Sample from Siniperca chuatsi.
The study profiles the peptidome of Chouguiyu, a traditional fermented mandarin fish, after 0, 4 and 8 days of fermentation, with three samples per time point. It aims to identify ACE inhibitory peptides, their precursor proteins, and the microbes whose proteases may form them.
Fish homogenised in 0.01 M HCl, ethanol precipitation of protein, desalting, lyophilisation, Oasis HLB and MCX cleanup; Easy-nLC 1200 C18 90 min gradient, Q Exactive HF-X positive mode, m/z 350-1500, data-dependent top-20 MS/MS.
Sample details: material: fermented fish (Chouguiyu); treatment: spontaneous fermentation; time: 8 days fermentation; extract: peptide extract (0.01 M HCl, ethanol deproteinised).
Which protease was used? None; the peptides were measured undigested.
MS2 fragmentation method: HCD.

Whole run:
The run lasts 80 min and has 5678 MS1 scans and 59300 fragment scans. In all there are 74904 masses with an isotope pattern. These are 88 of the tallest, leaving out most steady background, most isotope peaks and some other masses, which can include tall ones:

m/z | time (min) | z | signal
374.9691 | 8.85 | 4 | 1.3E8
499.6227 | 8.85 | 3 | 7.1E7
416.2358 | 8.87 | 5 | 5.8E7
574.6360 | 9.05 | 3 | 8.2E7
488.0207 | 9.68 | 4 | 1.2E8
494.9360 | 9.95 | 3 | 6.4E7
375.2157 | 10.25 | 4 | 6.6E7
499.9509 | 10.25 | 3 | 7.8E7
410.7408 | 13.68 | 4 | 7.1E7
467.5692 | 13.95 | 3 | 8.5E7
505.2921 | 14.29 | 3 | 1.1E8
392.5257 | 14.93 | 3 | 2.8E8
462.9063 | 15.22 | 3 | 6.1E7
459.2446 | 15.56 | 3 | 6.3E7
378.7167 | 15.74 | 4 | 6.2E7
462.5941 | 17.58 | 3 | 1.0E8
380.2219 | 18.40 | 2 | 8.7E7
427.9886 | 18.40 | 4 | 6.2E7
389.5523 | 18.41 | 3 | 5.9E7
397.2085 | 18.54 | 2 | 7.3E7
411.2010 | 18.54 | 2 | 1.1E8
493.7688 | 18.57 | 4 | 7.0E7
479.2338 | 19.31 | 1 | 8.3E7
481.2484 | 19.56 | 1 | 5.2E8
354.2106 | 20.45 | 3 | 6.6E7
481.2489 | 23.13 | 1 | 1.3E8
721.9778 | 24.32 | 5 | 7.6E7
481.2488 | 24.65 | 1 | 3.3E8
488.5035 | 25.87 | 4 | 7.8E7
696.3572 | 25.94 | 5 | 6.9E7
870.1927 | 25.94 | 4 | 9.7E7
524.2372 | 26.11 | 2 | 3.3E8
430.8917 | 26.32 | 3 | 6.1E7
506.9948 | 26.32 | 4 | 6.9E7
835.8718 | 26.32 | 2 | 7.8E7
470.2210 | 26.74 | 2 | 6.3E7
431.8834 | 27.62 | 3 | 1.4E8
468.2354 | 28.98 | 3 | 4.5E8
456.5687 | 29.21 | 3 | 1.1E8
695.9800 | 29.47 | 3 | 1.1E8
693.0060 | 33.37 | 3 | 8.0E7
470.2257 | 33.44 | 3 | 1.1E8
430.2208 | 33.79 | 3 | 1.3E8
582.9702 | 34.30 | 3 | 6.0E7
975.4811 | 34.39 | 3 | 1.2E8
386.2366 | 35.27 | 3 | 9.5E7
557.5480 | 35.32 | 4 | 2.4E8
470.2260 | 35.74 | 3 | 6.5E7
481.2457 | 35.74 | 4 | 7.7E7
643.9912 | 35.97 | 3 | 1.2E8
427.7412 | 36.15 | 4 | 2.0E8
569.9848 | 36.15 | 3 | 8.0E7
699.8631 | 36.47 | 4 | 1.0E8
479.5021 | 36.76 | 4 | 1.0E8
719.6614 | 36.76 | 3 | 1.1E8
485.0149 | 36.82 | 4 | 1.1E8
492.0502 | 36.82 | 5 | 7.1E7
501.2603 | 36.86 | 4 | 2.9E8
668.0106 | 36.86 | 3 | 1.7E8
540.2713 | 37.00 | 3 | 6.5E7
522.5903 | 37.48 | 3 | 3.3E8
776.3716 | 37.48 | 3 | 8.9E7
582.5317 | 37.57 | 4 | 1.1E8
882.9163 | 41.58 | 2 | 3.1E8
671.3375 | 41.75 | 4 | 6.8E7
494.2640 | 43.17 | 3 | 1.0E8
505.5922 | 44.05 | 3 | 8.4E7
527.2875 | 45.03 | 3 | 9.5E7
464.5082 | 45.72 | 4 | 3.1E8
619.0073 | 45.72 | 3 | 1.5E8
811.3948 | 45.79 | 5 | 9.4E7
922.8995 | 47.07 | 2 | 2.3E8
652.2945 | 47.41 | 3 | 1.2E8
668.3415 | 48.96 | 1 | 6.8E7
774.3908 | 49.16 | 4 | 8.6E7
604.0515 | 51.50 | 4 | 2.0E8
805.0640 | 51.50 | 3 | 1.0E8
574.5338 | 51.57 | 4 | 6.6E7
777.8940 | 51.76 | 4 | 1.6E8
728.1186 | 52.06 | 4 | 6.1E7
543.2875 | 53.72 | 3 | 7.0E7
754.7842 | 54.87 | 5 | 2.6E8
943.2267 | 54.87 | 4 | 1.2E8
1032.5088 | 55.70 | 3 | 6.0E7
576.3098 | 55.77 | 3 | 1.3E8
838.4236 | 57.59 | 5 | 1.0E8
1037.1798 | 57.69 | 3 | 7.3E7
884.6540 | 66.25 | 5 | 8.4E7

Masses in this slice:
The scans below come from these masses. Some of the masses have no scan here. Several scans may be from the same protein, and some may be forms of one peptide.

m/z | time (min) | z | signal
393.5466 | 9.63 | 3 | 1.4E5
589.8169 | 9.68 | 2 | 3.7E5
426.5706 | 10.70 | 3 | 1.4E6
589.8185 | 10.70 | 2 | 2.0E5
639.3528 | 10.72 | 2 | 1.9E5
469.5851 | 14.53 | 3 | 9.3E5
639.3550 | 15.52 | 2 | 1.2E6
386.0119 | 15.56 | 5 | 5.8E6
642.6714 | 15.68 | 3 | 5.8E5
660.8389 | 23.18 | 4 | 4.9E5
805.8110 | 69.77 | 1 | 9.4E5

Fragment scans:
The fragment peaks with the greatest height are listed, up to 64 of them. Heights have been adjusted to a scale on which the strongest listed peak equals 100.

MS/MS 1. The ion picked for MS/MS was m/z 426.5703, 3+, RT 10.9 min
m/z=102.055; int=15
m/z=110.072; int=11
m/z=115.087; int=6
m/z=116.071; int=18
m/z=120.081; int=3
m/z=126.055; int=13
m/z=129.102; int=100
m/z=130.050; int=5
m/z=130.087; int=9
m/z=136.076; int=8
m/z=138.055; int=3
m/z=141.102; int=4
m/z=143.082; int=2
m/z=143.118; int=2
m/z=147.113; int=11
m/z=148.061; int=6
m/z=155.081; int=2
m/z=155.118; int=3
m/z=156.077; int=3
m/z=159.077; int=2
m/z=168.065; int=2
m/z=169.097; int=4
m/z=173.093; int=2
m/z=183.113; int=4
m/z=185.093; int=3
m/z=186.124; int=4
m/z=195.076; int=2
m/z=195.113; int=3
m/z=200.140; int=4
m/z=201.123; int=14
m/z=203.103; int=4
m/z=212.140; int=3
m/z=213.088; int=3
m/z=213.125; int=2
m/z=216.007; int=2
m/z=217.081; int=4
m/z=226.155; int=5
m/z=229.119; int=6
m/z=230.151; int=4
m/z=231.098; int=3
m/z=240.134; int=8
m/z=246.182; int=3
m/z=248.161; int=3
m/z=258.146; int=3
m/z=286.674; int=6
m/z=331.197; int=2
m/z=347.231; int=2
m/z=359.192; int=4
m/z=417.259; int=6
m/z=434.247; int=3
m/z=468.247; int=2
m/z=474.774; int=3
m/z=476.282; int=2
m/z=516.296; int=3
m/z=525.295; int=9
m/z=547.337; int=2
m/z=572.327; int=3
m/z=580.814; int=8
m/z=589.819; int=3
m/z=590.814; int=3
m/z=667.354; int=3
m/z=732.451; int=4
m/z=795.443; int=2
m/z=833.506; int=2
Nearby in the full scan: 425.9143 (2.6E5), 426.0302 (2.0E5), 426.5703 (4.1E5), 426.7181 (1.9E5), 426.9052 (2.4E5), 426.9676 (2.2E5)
Assignment: VETDTGKTVTVK, 99%
Source protein: Fast skeletal muscle myosin heavy chain isoform 3 (G0YU50, Siniperca chuatsi)
Peak assignments:
imm(E): 102.06
y1-H2O: 129.10
y1-NH3: 130.09
y1: 147.11
a2: 201.12
b2: 229.12
y2: 246.18
y3: 347.23
y8^2: 417.26
y9^2: 474.77
y10-H2O^2: 516.30
y10^2: 525.30
y5: 547.34
y11-H2O^2: 580.81
y11^2: 589.82
y7: 732.45
y8: 833.51

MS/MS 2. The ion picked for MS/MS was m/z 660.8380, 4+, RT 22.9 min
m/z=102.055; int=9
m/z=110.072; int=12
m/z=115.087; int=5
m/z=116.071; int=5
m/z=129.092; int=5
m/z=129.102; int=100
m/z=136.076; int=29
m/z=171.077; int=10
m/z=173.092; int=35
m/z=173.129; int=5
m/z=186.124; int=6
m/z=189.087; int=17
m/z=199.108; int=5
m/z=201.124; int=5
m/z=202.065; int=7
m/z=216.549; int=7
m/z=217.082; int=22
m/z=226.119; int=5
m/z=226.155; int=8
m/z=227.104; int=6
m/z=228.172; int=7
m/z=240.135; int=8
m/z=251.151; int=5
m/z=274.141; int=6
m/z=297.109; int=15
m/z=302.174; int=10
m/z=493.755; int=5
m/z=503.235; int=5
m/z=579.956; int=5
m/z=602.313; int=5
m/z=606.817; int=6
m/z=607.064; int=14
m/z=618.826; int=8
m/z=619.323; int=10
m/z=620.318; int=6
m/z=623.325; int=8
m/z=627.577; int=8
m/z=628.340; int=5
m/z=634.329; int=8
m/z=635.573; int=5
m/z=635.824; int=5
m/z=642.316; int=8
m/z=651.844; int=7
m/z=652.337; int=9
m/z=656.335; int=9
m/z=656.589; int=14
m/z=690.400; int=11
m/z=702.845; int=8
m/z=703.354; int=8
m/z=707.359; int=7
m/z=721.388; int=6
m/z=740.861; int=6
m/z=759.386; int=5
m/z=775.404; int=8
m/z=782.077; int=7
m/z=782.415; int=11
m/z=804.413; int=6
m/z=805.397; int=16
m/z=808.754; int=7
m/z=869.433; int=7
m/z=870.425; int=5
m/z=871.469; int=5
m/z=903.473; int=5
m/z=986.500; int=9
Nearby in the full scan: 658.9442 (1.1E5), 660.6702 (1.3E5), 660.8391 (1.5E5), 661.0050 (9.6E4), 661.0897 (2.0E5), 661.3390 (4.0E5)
Assignment: TDTGKTVTVKEEDIHPRNPPKYD, 90%
Source protein: Fast skeletal muscle myosin heavy chain isoform 3 (G0YU50, Siniperca chuatsi)
Peak assignments:
imm(E): 102.06
imm(H): 110.07
imm(Y): 136.08
a2: 189.09
b2: 217.08
y2: 297.11
y8^2: 493.76
y14^3: 579.96
y21^4: 606.82
y21^4 M+1: 607.06
y10^2: 618.83
y10^2 M+1: 619.32
y22^4: 635.57
y22^4 M+1: 635.82
prec-H2O^4: 656.34
prec-NH3^4: 656.59
int. PRNPPK: 690.40
b13^2: 702.85
b7: 703.35
y12^2: 740.86
b14^2: 759.39
b21^3: 782.08
b21^3 M+1: 782.42
b8: 804.41
y21^3: 808.75
y14^2: 869.43
b9: 903.47
y8: 986.50

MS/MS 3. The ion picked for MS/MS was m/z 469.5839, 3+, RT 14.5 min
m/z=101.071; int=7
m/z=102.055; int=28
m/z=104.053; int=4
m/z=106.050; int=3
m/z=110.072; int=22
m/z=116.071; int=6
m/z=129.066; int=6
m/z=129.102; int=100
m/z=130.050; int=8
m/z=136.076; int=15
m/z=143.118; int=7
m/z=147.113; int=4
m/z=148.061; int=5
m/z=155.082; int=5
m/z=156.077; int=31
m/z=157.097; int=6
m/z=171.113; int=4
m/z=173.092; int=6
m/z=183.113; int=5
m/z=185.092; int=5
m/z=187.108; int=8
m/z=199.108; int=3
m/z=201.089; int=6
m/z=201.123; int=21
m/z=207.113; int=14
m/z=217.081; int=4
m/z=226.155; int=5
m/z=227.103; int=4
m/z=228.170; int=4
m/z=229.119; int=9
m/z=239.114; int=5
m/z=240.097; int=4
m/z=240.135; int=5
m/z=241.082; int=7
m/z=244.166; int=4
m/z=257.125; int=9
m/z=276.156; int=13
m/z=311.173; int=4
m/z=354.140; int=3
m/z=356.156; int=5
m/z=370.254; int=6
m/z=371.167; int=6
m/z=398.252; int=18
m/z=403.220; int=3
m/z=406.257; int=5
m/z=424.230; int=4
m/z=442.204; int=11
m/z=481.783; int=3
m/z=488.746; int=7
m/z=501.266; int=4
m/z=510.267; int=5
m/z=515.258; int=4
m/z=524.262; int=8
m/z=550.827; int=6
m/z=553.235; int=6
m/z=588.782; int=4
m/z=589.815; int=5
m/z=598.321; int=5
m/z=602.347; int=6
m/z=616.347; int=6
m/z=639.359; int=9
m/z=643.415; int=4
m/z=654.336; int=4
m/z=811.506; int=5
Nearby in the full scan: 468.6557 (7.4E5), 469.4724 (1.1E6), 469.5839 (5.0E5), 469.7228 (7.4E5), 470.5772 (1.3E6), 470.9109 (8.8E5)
Compared with scan 1, this peptide measures about 129.04 Da heavier. The peaks in common include scan 1's b2. Moved by the same mass, divided by the ion's charge: scan 1's y1 to 276.16 (y2 here), y8^2 to 481.78 (y9^2 here), y10^2 to 589.82 (y11^2 here), y11^2 to 654.34 (y12^2 here).
Assignment: VETDTGKTVTVKE, 90%
Source protein: Fast skeletal muscle myosin heavy chain isoform 3 (G0YU50, Siniperca chuatsi)
Peak assignments:
imm(E): 102.06
y1-H2O: 130.05
y1: 148.06
a2: 201.12
b2: 229.12
y2: 276.16
y9^2: 481.78
y11^2: 589.82
y12^2: 654.34

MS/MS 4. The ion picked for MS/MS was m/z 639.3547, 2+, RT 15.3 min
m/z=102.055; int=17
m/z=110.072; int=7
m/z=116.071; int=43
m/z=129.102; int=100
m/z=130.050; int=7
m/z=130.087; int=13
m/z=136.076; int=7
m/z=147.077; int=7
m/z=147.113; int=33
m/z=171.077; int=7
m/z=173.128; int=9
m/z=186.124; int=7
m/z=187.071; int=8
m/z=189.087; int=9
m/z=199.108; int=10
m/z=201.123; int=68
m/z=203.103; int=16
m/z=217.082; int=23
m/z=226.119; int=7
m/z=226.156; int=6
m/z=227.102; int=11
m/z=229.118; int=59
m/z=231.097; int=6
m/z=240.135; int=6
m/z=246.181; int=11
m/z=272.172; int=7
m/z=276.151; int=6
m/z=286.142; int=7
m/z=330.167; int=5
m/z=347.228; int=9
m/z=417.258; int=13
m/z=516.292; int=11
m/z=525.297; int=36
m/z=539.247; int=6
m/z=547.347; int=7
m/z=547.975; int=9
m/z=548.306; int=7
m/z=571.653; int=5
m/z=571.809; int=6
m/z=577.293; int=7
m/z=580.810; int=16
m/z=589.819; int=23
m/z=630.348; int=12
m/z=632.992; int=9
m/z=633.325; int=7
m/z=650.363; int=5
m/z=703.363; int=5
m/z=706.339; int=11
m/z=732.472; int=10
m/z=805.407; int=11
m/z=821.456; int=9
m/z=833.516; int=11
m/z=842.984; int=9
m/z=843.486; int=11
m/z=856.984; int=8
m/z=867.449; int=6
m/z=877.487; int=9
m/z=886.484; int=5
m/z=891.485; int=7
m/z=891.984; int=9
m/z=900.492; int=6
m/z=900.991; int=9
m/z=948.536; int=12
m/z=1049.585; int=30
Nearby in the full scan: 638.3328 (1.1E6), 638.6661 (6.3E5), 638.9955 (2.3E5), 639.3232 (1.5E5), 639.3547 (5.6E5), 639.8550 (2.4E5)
The same neutral mass as scan 1, at another charge, but 4 min later. The peaks in common include scan 1's y1, y2, y3, y5, y8, y8^2, y10^2 and y11^2.
Assignment: VETDTGKTVTVK, 99%
Source protein: Fast skeletal muscle myosin heavy chain isoform 3 (G0YU50, Siniperca chuatsi)
Peak assignments:
imm(E): 102.06
y1-H2O: 129.10
y1-NH3: 130.09
y1: 147.11
int. GK: 186.12
int. TD-CO: 189.09
a2: 201.12
int. ET-CO: 203.10
int. TD: 217.08
b2: 229.12
int. ET: 231.10
y2: 246.18
b3: 330.17
y3: 347.23
y8^2: 417.26
y10-H2O^2: 516.29
y10^2: 525.30
y5: 547.35
y11-H2O^2: 580.81
y11^2: 589.82
prec-H2O^2: 630.35
y8: 833.52
y9: 948.54
y10: 1049.59

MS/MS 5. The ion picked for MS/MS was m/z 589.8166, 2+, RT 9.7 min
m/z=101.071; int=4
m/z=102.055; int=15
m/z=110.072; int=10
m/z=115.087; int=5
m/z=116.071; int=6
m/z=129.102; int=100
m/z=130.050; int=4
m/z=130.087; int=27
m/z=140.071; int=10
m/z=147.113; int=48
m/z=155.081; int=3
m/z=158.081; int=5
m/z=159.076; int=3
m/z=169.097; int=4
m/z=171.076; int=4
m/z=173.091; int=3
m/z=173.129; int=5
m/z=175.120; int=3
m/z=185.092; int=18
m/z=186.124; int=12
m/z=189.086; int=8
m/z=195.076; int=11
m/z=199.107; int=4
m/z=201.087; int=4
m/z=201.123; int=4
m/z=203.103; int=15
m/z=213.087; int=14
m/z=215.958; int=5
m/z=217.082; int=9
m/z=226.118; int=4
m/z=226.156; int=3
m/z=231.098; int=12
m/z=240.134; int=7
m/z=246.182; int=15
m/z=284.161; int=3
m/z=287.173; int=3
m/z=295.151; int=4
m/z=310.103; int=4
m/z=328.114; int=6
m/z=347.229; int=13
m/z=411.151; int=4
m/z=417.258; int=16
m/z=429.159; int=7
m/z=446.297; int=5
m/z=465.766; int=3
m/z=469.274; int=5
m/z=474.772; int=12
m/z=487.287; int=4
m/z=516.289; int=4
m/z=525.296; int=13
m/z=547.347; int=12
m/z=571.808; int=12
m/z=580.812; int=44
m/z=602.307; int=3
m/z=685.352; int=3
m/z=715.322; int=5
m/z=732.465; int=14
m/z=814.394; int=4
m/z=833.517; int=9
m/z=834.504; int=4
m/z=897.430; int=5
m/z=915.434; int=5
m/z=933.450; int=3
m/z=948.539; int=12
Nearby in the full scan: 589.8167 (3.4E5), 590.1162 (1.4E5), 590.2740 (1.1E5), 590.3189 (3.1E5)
Relative to scan 1, the neutral mass is about 99.07 Da lighter. The peaks in common include scan 1's y2, y3, y5, y7, y8, y8^2, y9^2 and y10^2.
Assignment: ETDTGKTVTVK, 99%
Source protein: Fast skeletal muscle myosin heavy chain isoform 3 (G0YU50, Siniperca chuatsi)
Peak assignments:
a1: 102.06
y1-H2O: 129.10
y1-NH3: 130.09
y1: 147.11
int. TG: 159.08
int. TV-CO: 173.13
int. GK: 186.12
int. TD-CO: 189.09
int. TV: 201.12
a2: 203.10
b2-H2O: 213.09
int. TD: 217.08
b2: 231.10
y2: 246.18
int. TGK: 287.17
b3-H2O: 328.11
y3: 347.23
y8^2: 417.26
b4-H2O: 429.16
y4: 446.30
y9-H2O^2: 465.77
y9^2: 474.77
y10-H2O^2: 516.29
y10^2: 525.30
y5: 547.35
prec-H2O^2: 580.81
b7-H2O: 715.32
y7: 732.47
b8-H2O: 814.39
y8: 833.52
b9-H2O: 915.43
b9: 933.45
y9: 948.54

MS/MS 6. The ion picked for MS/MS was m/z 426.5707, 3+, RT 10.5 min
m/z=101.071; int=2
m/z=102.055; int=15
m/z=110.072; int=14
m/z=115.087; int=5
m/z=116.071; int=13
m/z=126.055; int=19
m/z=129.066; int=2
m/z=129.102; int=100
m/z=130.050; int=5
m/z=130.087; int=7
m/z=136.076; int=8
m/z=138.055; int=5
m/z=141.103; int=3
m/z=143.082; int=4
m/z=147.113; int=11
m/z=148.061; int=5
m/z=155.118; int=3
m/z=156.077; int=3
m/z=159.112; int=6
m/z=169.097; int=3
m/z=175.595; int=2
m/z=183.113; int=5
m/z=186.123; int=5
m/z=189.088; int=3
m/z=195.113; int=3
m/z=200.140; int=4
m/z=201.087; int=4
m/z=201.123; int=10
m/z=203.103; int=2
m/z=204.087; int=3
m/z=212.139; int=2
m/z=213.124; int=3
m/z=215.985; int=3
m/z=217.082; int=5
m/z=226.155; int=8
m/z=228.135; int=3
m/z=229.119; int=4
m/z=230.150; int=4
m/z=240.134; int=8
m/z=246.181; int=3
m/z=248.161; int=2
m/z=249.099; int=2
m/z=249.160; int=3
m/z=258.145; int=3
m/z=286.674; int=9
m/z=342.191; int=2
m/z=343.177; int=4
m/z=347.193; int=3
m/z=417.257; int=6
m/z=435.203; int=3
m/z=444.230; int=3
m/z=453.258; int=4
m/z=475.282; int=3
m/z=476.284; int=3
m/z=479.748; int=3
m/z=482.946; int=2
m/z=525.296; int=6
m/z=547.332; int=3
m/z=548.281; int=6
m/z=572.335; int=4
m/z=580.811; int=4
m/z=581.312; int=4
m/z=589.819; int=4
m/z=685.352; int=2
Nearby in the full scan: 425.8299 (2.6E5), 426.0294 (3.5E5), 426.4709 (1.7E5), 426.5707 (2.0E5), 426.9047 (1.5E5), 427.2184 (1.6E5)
The same precursor as scan 1 and at about the same time. The peaks in common include that scan's b2, y1, y2, y8^2, y10^2 and y11^2.
Assignment: VETDTGKTVTVK, 90%
Source protein: Fast skeletal muscle myosin heavy chain isoform 3 (G0YU50, Siniperca chuatsi)
Peak assignments:
imm(E): 102.06
y1-H2O: 129.10
y1-NH3: 130.09
y1: 147.11
a2: 201.12
b2: 229.12
y2: 246.18
y8^2: 417.26
y10^2: 525.30
y11-H2O^2: 580.81
y11-H2O^2 M+1: 581.31
y11^2: 589.82

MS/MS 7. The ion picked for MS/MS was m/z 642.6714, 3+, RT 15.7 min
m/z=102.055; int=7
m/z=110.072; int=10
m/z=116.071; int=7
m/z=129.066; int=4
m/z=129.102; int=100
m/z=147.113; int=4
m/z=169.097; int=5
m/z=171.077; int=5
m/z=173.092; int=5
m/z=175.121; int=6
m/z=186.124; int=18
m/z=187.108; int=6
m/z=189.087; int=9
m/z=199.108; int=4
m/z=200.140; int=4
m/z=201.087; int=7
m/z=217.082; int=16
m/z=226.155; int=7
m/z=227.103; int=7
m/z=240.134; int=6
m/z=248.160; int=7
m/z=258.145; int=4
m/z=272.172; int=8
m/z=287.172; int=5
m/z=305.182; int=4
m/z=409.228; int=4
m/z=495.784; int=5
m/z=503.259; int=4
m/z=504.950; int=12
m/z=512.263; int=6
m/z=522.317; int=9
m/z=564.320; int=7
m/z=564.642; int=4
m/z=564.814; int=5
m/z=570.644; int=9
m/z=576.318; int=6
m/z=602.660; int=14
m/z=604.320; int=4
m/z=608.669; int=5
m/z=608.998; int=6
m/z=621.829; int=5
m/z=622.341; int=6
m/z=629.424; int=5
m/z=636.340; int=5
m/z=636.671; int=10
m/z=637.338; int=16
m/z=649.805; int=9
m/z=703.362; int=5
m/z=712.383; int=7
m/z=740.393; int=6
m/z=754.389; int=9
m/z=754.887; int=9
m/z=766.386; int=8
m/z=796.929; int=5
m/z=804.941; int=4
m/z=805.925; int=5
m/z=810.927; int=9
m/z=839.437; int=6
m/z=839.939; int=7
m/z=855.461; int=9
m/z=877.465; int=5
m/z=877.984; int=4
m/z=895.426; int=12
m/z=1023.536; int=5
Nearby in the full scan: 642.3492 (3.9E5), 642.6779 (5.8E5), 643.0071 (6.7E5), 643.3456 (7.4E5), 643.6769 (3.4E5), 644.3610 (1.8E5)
Compared with scan 2, this peptide measures about 714.33 Da lighter. Shared peaks include scan 2's b2 and b7. Shifted by that mass, divided by the ion's charge: scan 2's y8 to 272.17 (y2 here), y14^2 to 512.26 (y8^2 here), y21^3 to 570.64 (y15^3 here).
Assignment: TDTGKTVTVKEEDIHPR, 99%
Source protein: Fast skeletal muscle myosin heavy chain isoform 3 (G0YU50, Siniperca chuatsi)
Peak assignments:
imm(E): 102.06
imm(H): 110.07
y1: 175.12
a2: 189.09
b2: 217.08
y2: 272.17
int. TGK: 287.17
y3: 409.23
y8-H2O^2: 503.26
y8^2: 512.26
y4: 522.32
y15^3: 570.64
b12-H2O^2: 636.34
prec-H2O^3: 636.67
y5: 637.34
b7: 703.36
y12^2: 712.38
y6: 766.39
y14^2: 804.94
y15^2: 855.46
y7: 895.43
y8: 1023.54

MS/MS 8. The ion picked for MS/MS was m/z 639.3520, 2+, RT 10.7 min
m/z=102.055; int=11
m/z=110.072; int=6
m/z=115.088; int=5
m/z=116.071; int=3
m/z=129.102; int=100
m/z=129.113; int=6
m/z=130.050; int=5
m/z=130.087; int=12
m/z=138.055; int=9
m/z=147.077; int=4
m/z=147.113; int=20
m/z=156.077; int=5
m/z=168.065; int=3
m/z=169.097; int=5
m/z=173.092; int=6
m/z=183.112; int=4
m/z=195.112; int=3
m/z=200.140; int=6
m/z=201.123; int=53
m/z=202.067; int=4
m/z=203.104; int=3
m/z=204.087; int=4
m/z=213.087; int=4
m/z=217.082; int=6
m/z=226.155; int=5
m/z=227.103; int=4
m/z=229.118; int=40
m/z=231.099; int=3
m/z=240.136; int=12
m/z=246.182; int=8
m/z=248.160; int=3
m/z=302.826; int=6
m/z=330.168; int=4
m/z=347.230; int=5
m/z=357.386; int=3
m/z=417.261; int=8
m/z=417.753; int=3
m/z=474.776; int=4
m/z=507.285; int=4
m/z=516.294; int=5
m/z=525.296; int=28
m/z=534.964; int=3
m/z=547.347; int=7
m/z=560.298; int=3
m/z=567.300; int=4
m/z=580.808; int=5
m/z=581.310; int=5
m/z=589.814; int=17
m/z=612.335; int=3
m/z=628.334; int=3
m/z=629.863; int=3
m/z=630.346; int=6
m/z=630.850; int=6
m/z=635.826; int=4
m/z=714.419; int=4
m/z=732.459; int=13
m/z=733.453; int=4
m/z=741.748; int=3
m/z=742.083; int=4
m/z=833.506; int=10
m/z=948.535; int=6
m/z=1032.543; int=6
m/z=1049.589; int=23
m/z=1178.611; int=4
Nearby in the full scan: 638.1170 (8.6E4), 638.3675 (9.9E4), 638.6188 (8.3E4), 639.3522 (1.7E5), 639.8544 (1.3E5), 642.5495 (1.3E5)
Same neutral mass as scan 1, in a different charge state and at about the same time. Recurring here: scan 1's y3, y5, y7, y8, y8^2, y9^2, y10^2 and y11^2.
Assignment: VETDTGKTVTVK, 99%
Source protein: Fast skeletal muscle myosin heavy chain isoform 3 (G0YU50, Siniperca chuatsi)
Peak assignments:
imm(E): 102.06
y1-H2O: 129.10
y1-NH3: 130.09
y1: 147.11
a2: 201.12
int. ET-CO: 203.10
int. ET-H2O: 213.09
int. TD: 217.08
b2: 229.12
int. ET: 231.10
y2: 246.18
b3: 330.17
y3: 347.23
y8^2: 417.26
y9^2: 474.78
y10-H2O^2: 516.29
y10^2: 525.30
y5: 547.35
y11-H2O^2: 580.81
y11-NH3^2: 581.31
y11^2: 589.81
prec-H2O^2: 630.35
prec-NH3^2: 630.85
y7: 732.46
y8: 833.51
y9: 948.54
y10-NH3: 1032.54
y10: 1049.59
y11: 1178.61

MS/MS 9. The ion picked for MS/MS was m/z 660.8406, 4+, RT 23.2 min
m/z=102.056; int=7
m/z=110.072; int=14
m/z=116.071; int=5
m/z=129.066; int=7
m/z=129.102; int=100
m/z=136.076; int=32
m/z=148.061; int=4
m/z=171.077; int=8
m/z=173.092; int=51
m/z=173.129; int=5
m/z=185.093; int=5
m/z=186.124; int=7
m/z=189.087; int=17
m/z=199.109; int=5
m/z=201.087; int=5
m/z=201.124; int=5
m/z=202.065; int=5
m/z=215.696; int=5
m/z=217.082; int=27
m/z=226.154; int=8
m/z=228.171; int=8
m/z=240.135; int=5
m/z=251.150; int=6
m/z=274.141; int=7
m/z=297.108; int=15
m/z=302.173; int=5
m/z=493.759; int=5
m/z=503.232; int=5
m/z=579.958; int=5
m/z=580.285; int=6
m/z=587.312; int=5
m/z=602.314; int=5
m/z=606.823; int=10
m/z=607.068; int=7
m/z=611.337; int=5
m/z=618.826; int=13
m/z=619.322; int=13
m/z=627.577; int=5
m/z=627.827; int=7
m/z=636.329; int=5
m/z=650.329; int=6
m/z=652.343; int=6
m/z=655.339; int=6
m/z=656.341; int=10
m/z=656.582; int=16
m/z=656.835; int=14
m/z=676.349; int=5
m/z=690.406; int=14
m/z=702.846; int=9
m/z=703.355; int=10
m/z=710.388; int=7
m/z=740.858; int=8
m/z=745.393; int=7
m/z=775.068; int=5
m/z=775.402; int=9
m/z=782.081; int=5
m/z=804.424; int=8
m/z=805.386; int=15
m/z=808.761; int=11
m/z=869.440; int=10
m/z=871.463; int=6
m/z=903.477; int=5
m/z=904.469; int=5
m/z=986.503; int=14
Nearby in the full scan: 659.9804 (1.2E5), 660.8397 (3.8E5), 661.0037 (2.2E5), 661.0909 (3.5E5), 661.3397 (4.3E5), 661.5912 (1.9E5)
The same precursor as scan 2 and at about the same time. Shared peaks include scan 2's y8, y8^2, y10^2, y12^2, y14^2, y14^3, y21^3 and y21^4.
Assignment: TDTGKTVTVKEEDIHPRNPPKYD, 99%
Source protein: Fast skeletal muscle myosin heavy chain isoform 3 (G0YU50, Siniperca chuatsi)
Peak assignments:
imm(E): 102.06
imm(H): 110.07
imm(Y): 136.08
a2: 189.09
b2: 217.08
y2: 297.11
int. TVT: 302.17
y8^2: 493.76
y14^3: 579.96
y21^4: 606.82
y10^2: 618.83
y10^2 M+1: 619.32
b12-H2O^2: 636.33
prec-H2O^4: 656.34
prec-NH3^4: 656.58
prec-NH3^4 M+1: 656.84
y11^2: 676.35
int. PRNPPK: 690.41
b13^2: 702.85
b7: 703.36
y12^2: 740.86
y20^3: 775.07
y20^3 M+1: 775.40
b21^3: 782.08
b8: 804.42
y13^2: 805.39
y21^3: 808.76
y14^2: 869.44
b9: 903.48
y8: 986.50

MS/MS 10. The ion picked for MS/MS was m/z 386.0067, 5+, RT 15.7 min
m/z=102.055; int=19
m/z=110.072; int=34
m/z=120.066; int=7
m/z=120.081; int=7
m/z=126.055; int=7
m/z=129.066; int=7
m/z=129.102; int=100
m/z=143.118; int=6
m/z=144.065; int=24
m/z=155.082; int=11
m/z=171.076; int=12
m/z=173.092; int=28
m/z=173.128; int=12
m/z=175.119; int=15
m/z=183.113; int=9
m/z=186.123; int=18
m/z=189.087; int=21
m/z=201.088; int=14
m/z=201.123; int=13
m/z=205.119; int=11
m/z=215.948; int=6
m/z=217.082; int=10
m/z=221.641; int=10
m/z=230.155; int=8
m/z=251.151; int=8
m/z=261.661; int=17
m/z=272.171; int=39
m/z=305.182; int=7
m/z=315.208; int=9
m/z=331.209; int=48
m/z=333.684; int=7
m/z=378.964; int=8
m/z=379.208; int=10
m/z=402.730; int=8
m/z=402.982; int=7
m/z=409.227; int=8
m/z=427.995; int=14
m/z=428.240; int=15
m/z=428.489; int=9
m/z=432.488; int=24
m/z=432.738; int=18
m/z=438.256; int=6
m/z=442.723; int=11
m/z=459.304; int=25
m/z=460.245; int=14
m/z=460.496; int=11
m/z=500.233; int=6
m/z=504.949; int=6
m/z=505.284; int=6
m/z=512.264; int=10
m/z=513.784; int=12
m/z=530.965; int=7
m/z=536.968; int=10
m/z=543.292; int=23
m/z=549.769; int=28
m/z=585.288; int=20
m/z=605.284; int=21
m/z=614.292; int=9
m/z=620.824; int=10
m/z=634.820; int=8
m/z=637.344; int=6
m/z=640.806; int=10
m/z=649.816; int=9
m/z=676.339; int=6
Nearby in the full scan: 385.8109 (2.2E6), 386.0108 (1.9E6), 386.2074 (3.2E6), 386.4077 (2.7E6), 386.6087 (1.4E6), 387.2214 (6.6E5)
Same neutral mass as scan 7, at another charge and at about the same time. Shared peaks include scan 7's b2, y1, y2, y3, y5 and y8^2.
Assignment: TDTGKTVTVKEEDIHPR, 99%
Source protein: Fast skeletal muscle myosin heavy chain isoform 3 (G0YU50, Siniperca chuatsi)
Peak assignments:
imm(E): 102.06
imm(H): 110.07
y1: 175.12
a2: 189.09
y3^2: 205.12
b2: 217.08
y4^2: 261.66
y2: 272.17
y3: 409.23
y4-NH3: 505.28
y8^2: 512.26
y14^3: 536.97
y5: 637.34

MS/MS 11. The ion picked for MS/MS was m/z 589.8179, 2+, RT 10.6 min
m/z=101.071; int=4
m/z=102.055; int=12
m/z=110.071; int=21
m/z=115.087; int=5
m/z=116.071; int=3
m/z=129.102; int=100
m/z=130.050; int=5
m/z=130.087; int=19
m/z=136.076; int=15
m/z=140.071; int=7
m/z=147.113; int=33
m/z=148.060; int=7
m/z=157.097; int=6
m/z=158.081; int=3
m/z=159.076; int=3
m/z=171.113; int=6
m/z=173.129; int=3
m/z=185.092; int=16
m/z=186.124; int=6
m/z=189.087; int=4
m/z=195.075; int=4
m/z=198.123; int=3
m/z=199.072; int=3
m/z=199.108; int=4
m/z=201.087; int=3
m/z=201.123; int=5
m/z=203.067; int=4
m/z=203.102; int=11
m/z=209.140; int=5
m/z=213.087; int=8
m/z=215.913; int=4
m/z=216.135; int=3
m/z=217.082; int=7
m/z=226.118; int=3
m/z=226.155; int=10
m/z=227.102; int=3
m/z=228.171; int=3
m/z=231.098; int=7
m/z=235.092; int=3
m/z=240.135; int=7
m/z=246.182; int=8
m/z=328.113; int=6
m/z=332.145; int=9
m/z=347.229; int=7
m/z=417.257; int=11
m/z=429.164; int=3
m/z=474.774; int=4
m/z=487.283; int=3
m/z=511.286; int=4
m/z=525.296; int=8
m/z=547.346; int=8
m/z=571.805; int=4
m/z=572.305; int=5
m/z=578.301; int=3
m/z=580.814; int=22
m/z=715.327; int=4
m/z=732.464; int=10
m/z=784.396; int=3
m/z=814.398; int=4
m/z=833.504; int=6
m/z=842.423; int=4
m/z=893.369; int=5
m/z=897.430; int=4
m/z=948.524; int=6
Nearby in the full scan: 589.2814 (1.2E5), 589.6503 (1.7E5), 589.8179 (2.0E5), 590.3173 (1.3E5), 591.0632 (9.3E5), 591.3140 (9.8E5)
Same precursor as scan 5. Recurring here: scan 5's y2, y3, y5, y7, y8, y8^2, y9^2 and y10^2.
Assignment: ETDTGKTVTVK, 99%
Source protein: Fast skeletal muscle myosin heavy chain isoform 3 (G0YU50, Siniperca chuatsi)
Peak assignments:
a1: 102.06
y1-H2O: 129.10
y1-NH3: 130.09
y1: 147.11
a2: 203.10
b2-H2O: 213.09
y2-H2O: 228.17
b2: 231.10
y2: 246.18
b3-H2O: 328.11
y3: 347.23
y8^2: 417.26
b4-H2O: 429.16
y9^2: 474.77
y10^2: 525.30
y5: 547.35
prec-H2O^2: 580.81
b7-H2O: 715.33
y7: 732.46
b8-H2O: 814.40
y8: 833.50

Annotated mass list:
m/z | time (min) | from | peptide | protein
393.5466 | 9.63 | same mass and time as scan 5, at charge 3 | ETDTGKTVTVK | Fast skeletal muscle myosin heavy chain isoform 3 (G0YU50)
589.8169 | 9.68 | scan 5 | ETDTGKTVTVK | Fast skeletal muscle myosin heavy chain isoform 3 (G0YU50)
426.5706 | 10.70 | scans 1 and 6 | VETDTGKTVTVK | Fast skeletal muscle myosin heavy chain isoform 3 (G0YU50)
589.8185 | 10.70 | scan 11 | ETDTGKTVTVK | Fast skeletal muscle myosin heavy chain isoform 3 (G0YU50)
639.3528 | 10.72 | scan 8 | VETDTGKTVTVK | Fast skeletal muscle myosin heavy chain isoform 3 (G0YU50)
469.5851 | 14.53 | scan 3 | VETDTGKTVTVKE | Fast skeletal muscle myosin heavy chain isoform 3 (G0YU50)
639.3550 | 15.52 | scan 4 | VETDTGKTVTVK | Fast skeletal muscle myosin heavy chain isoform 3 (G0YU50)
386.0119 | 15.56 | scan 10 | TDTGKTVTVKEEDIHPR | Fast skeletal muscle myosin heavy chain isoform 3 (G0YU50)
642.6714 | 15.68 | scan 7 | TDTGKTVTVKEEDIHPR | Fast skeletal muscle myosin heavy chain isoform 3 (G0YU50)
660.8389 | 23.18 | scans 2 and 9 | TDTGKTVTVKEEDIHPRNPPKYD | Fast skeletal muscle myosin heavy chain isoform 3 (G0YU50)
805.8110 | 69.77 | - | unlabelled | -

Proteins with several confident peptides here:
- Scans 1, 2, 3, 4, 5, 6, 7, 8, 9, 10 and 11: 5 peptides of Fast skeletal muscle myosin heavy chain isoform 3 (G0YU50, Siniperca chuatsi). These scans cover residues 62-86 of its 1937 residues.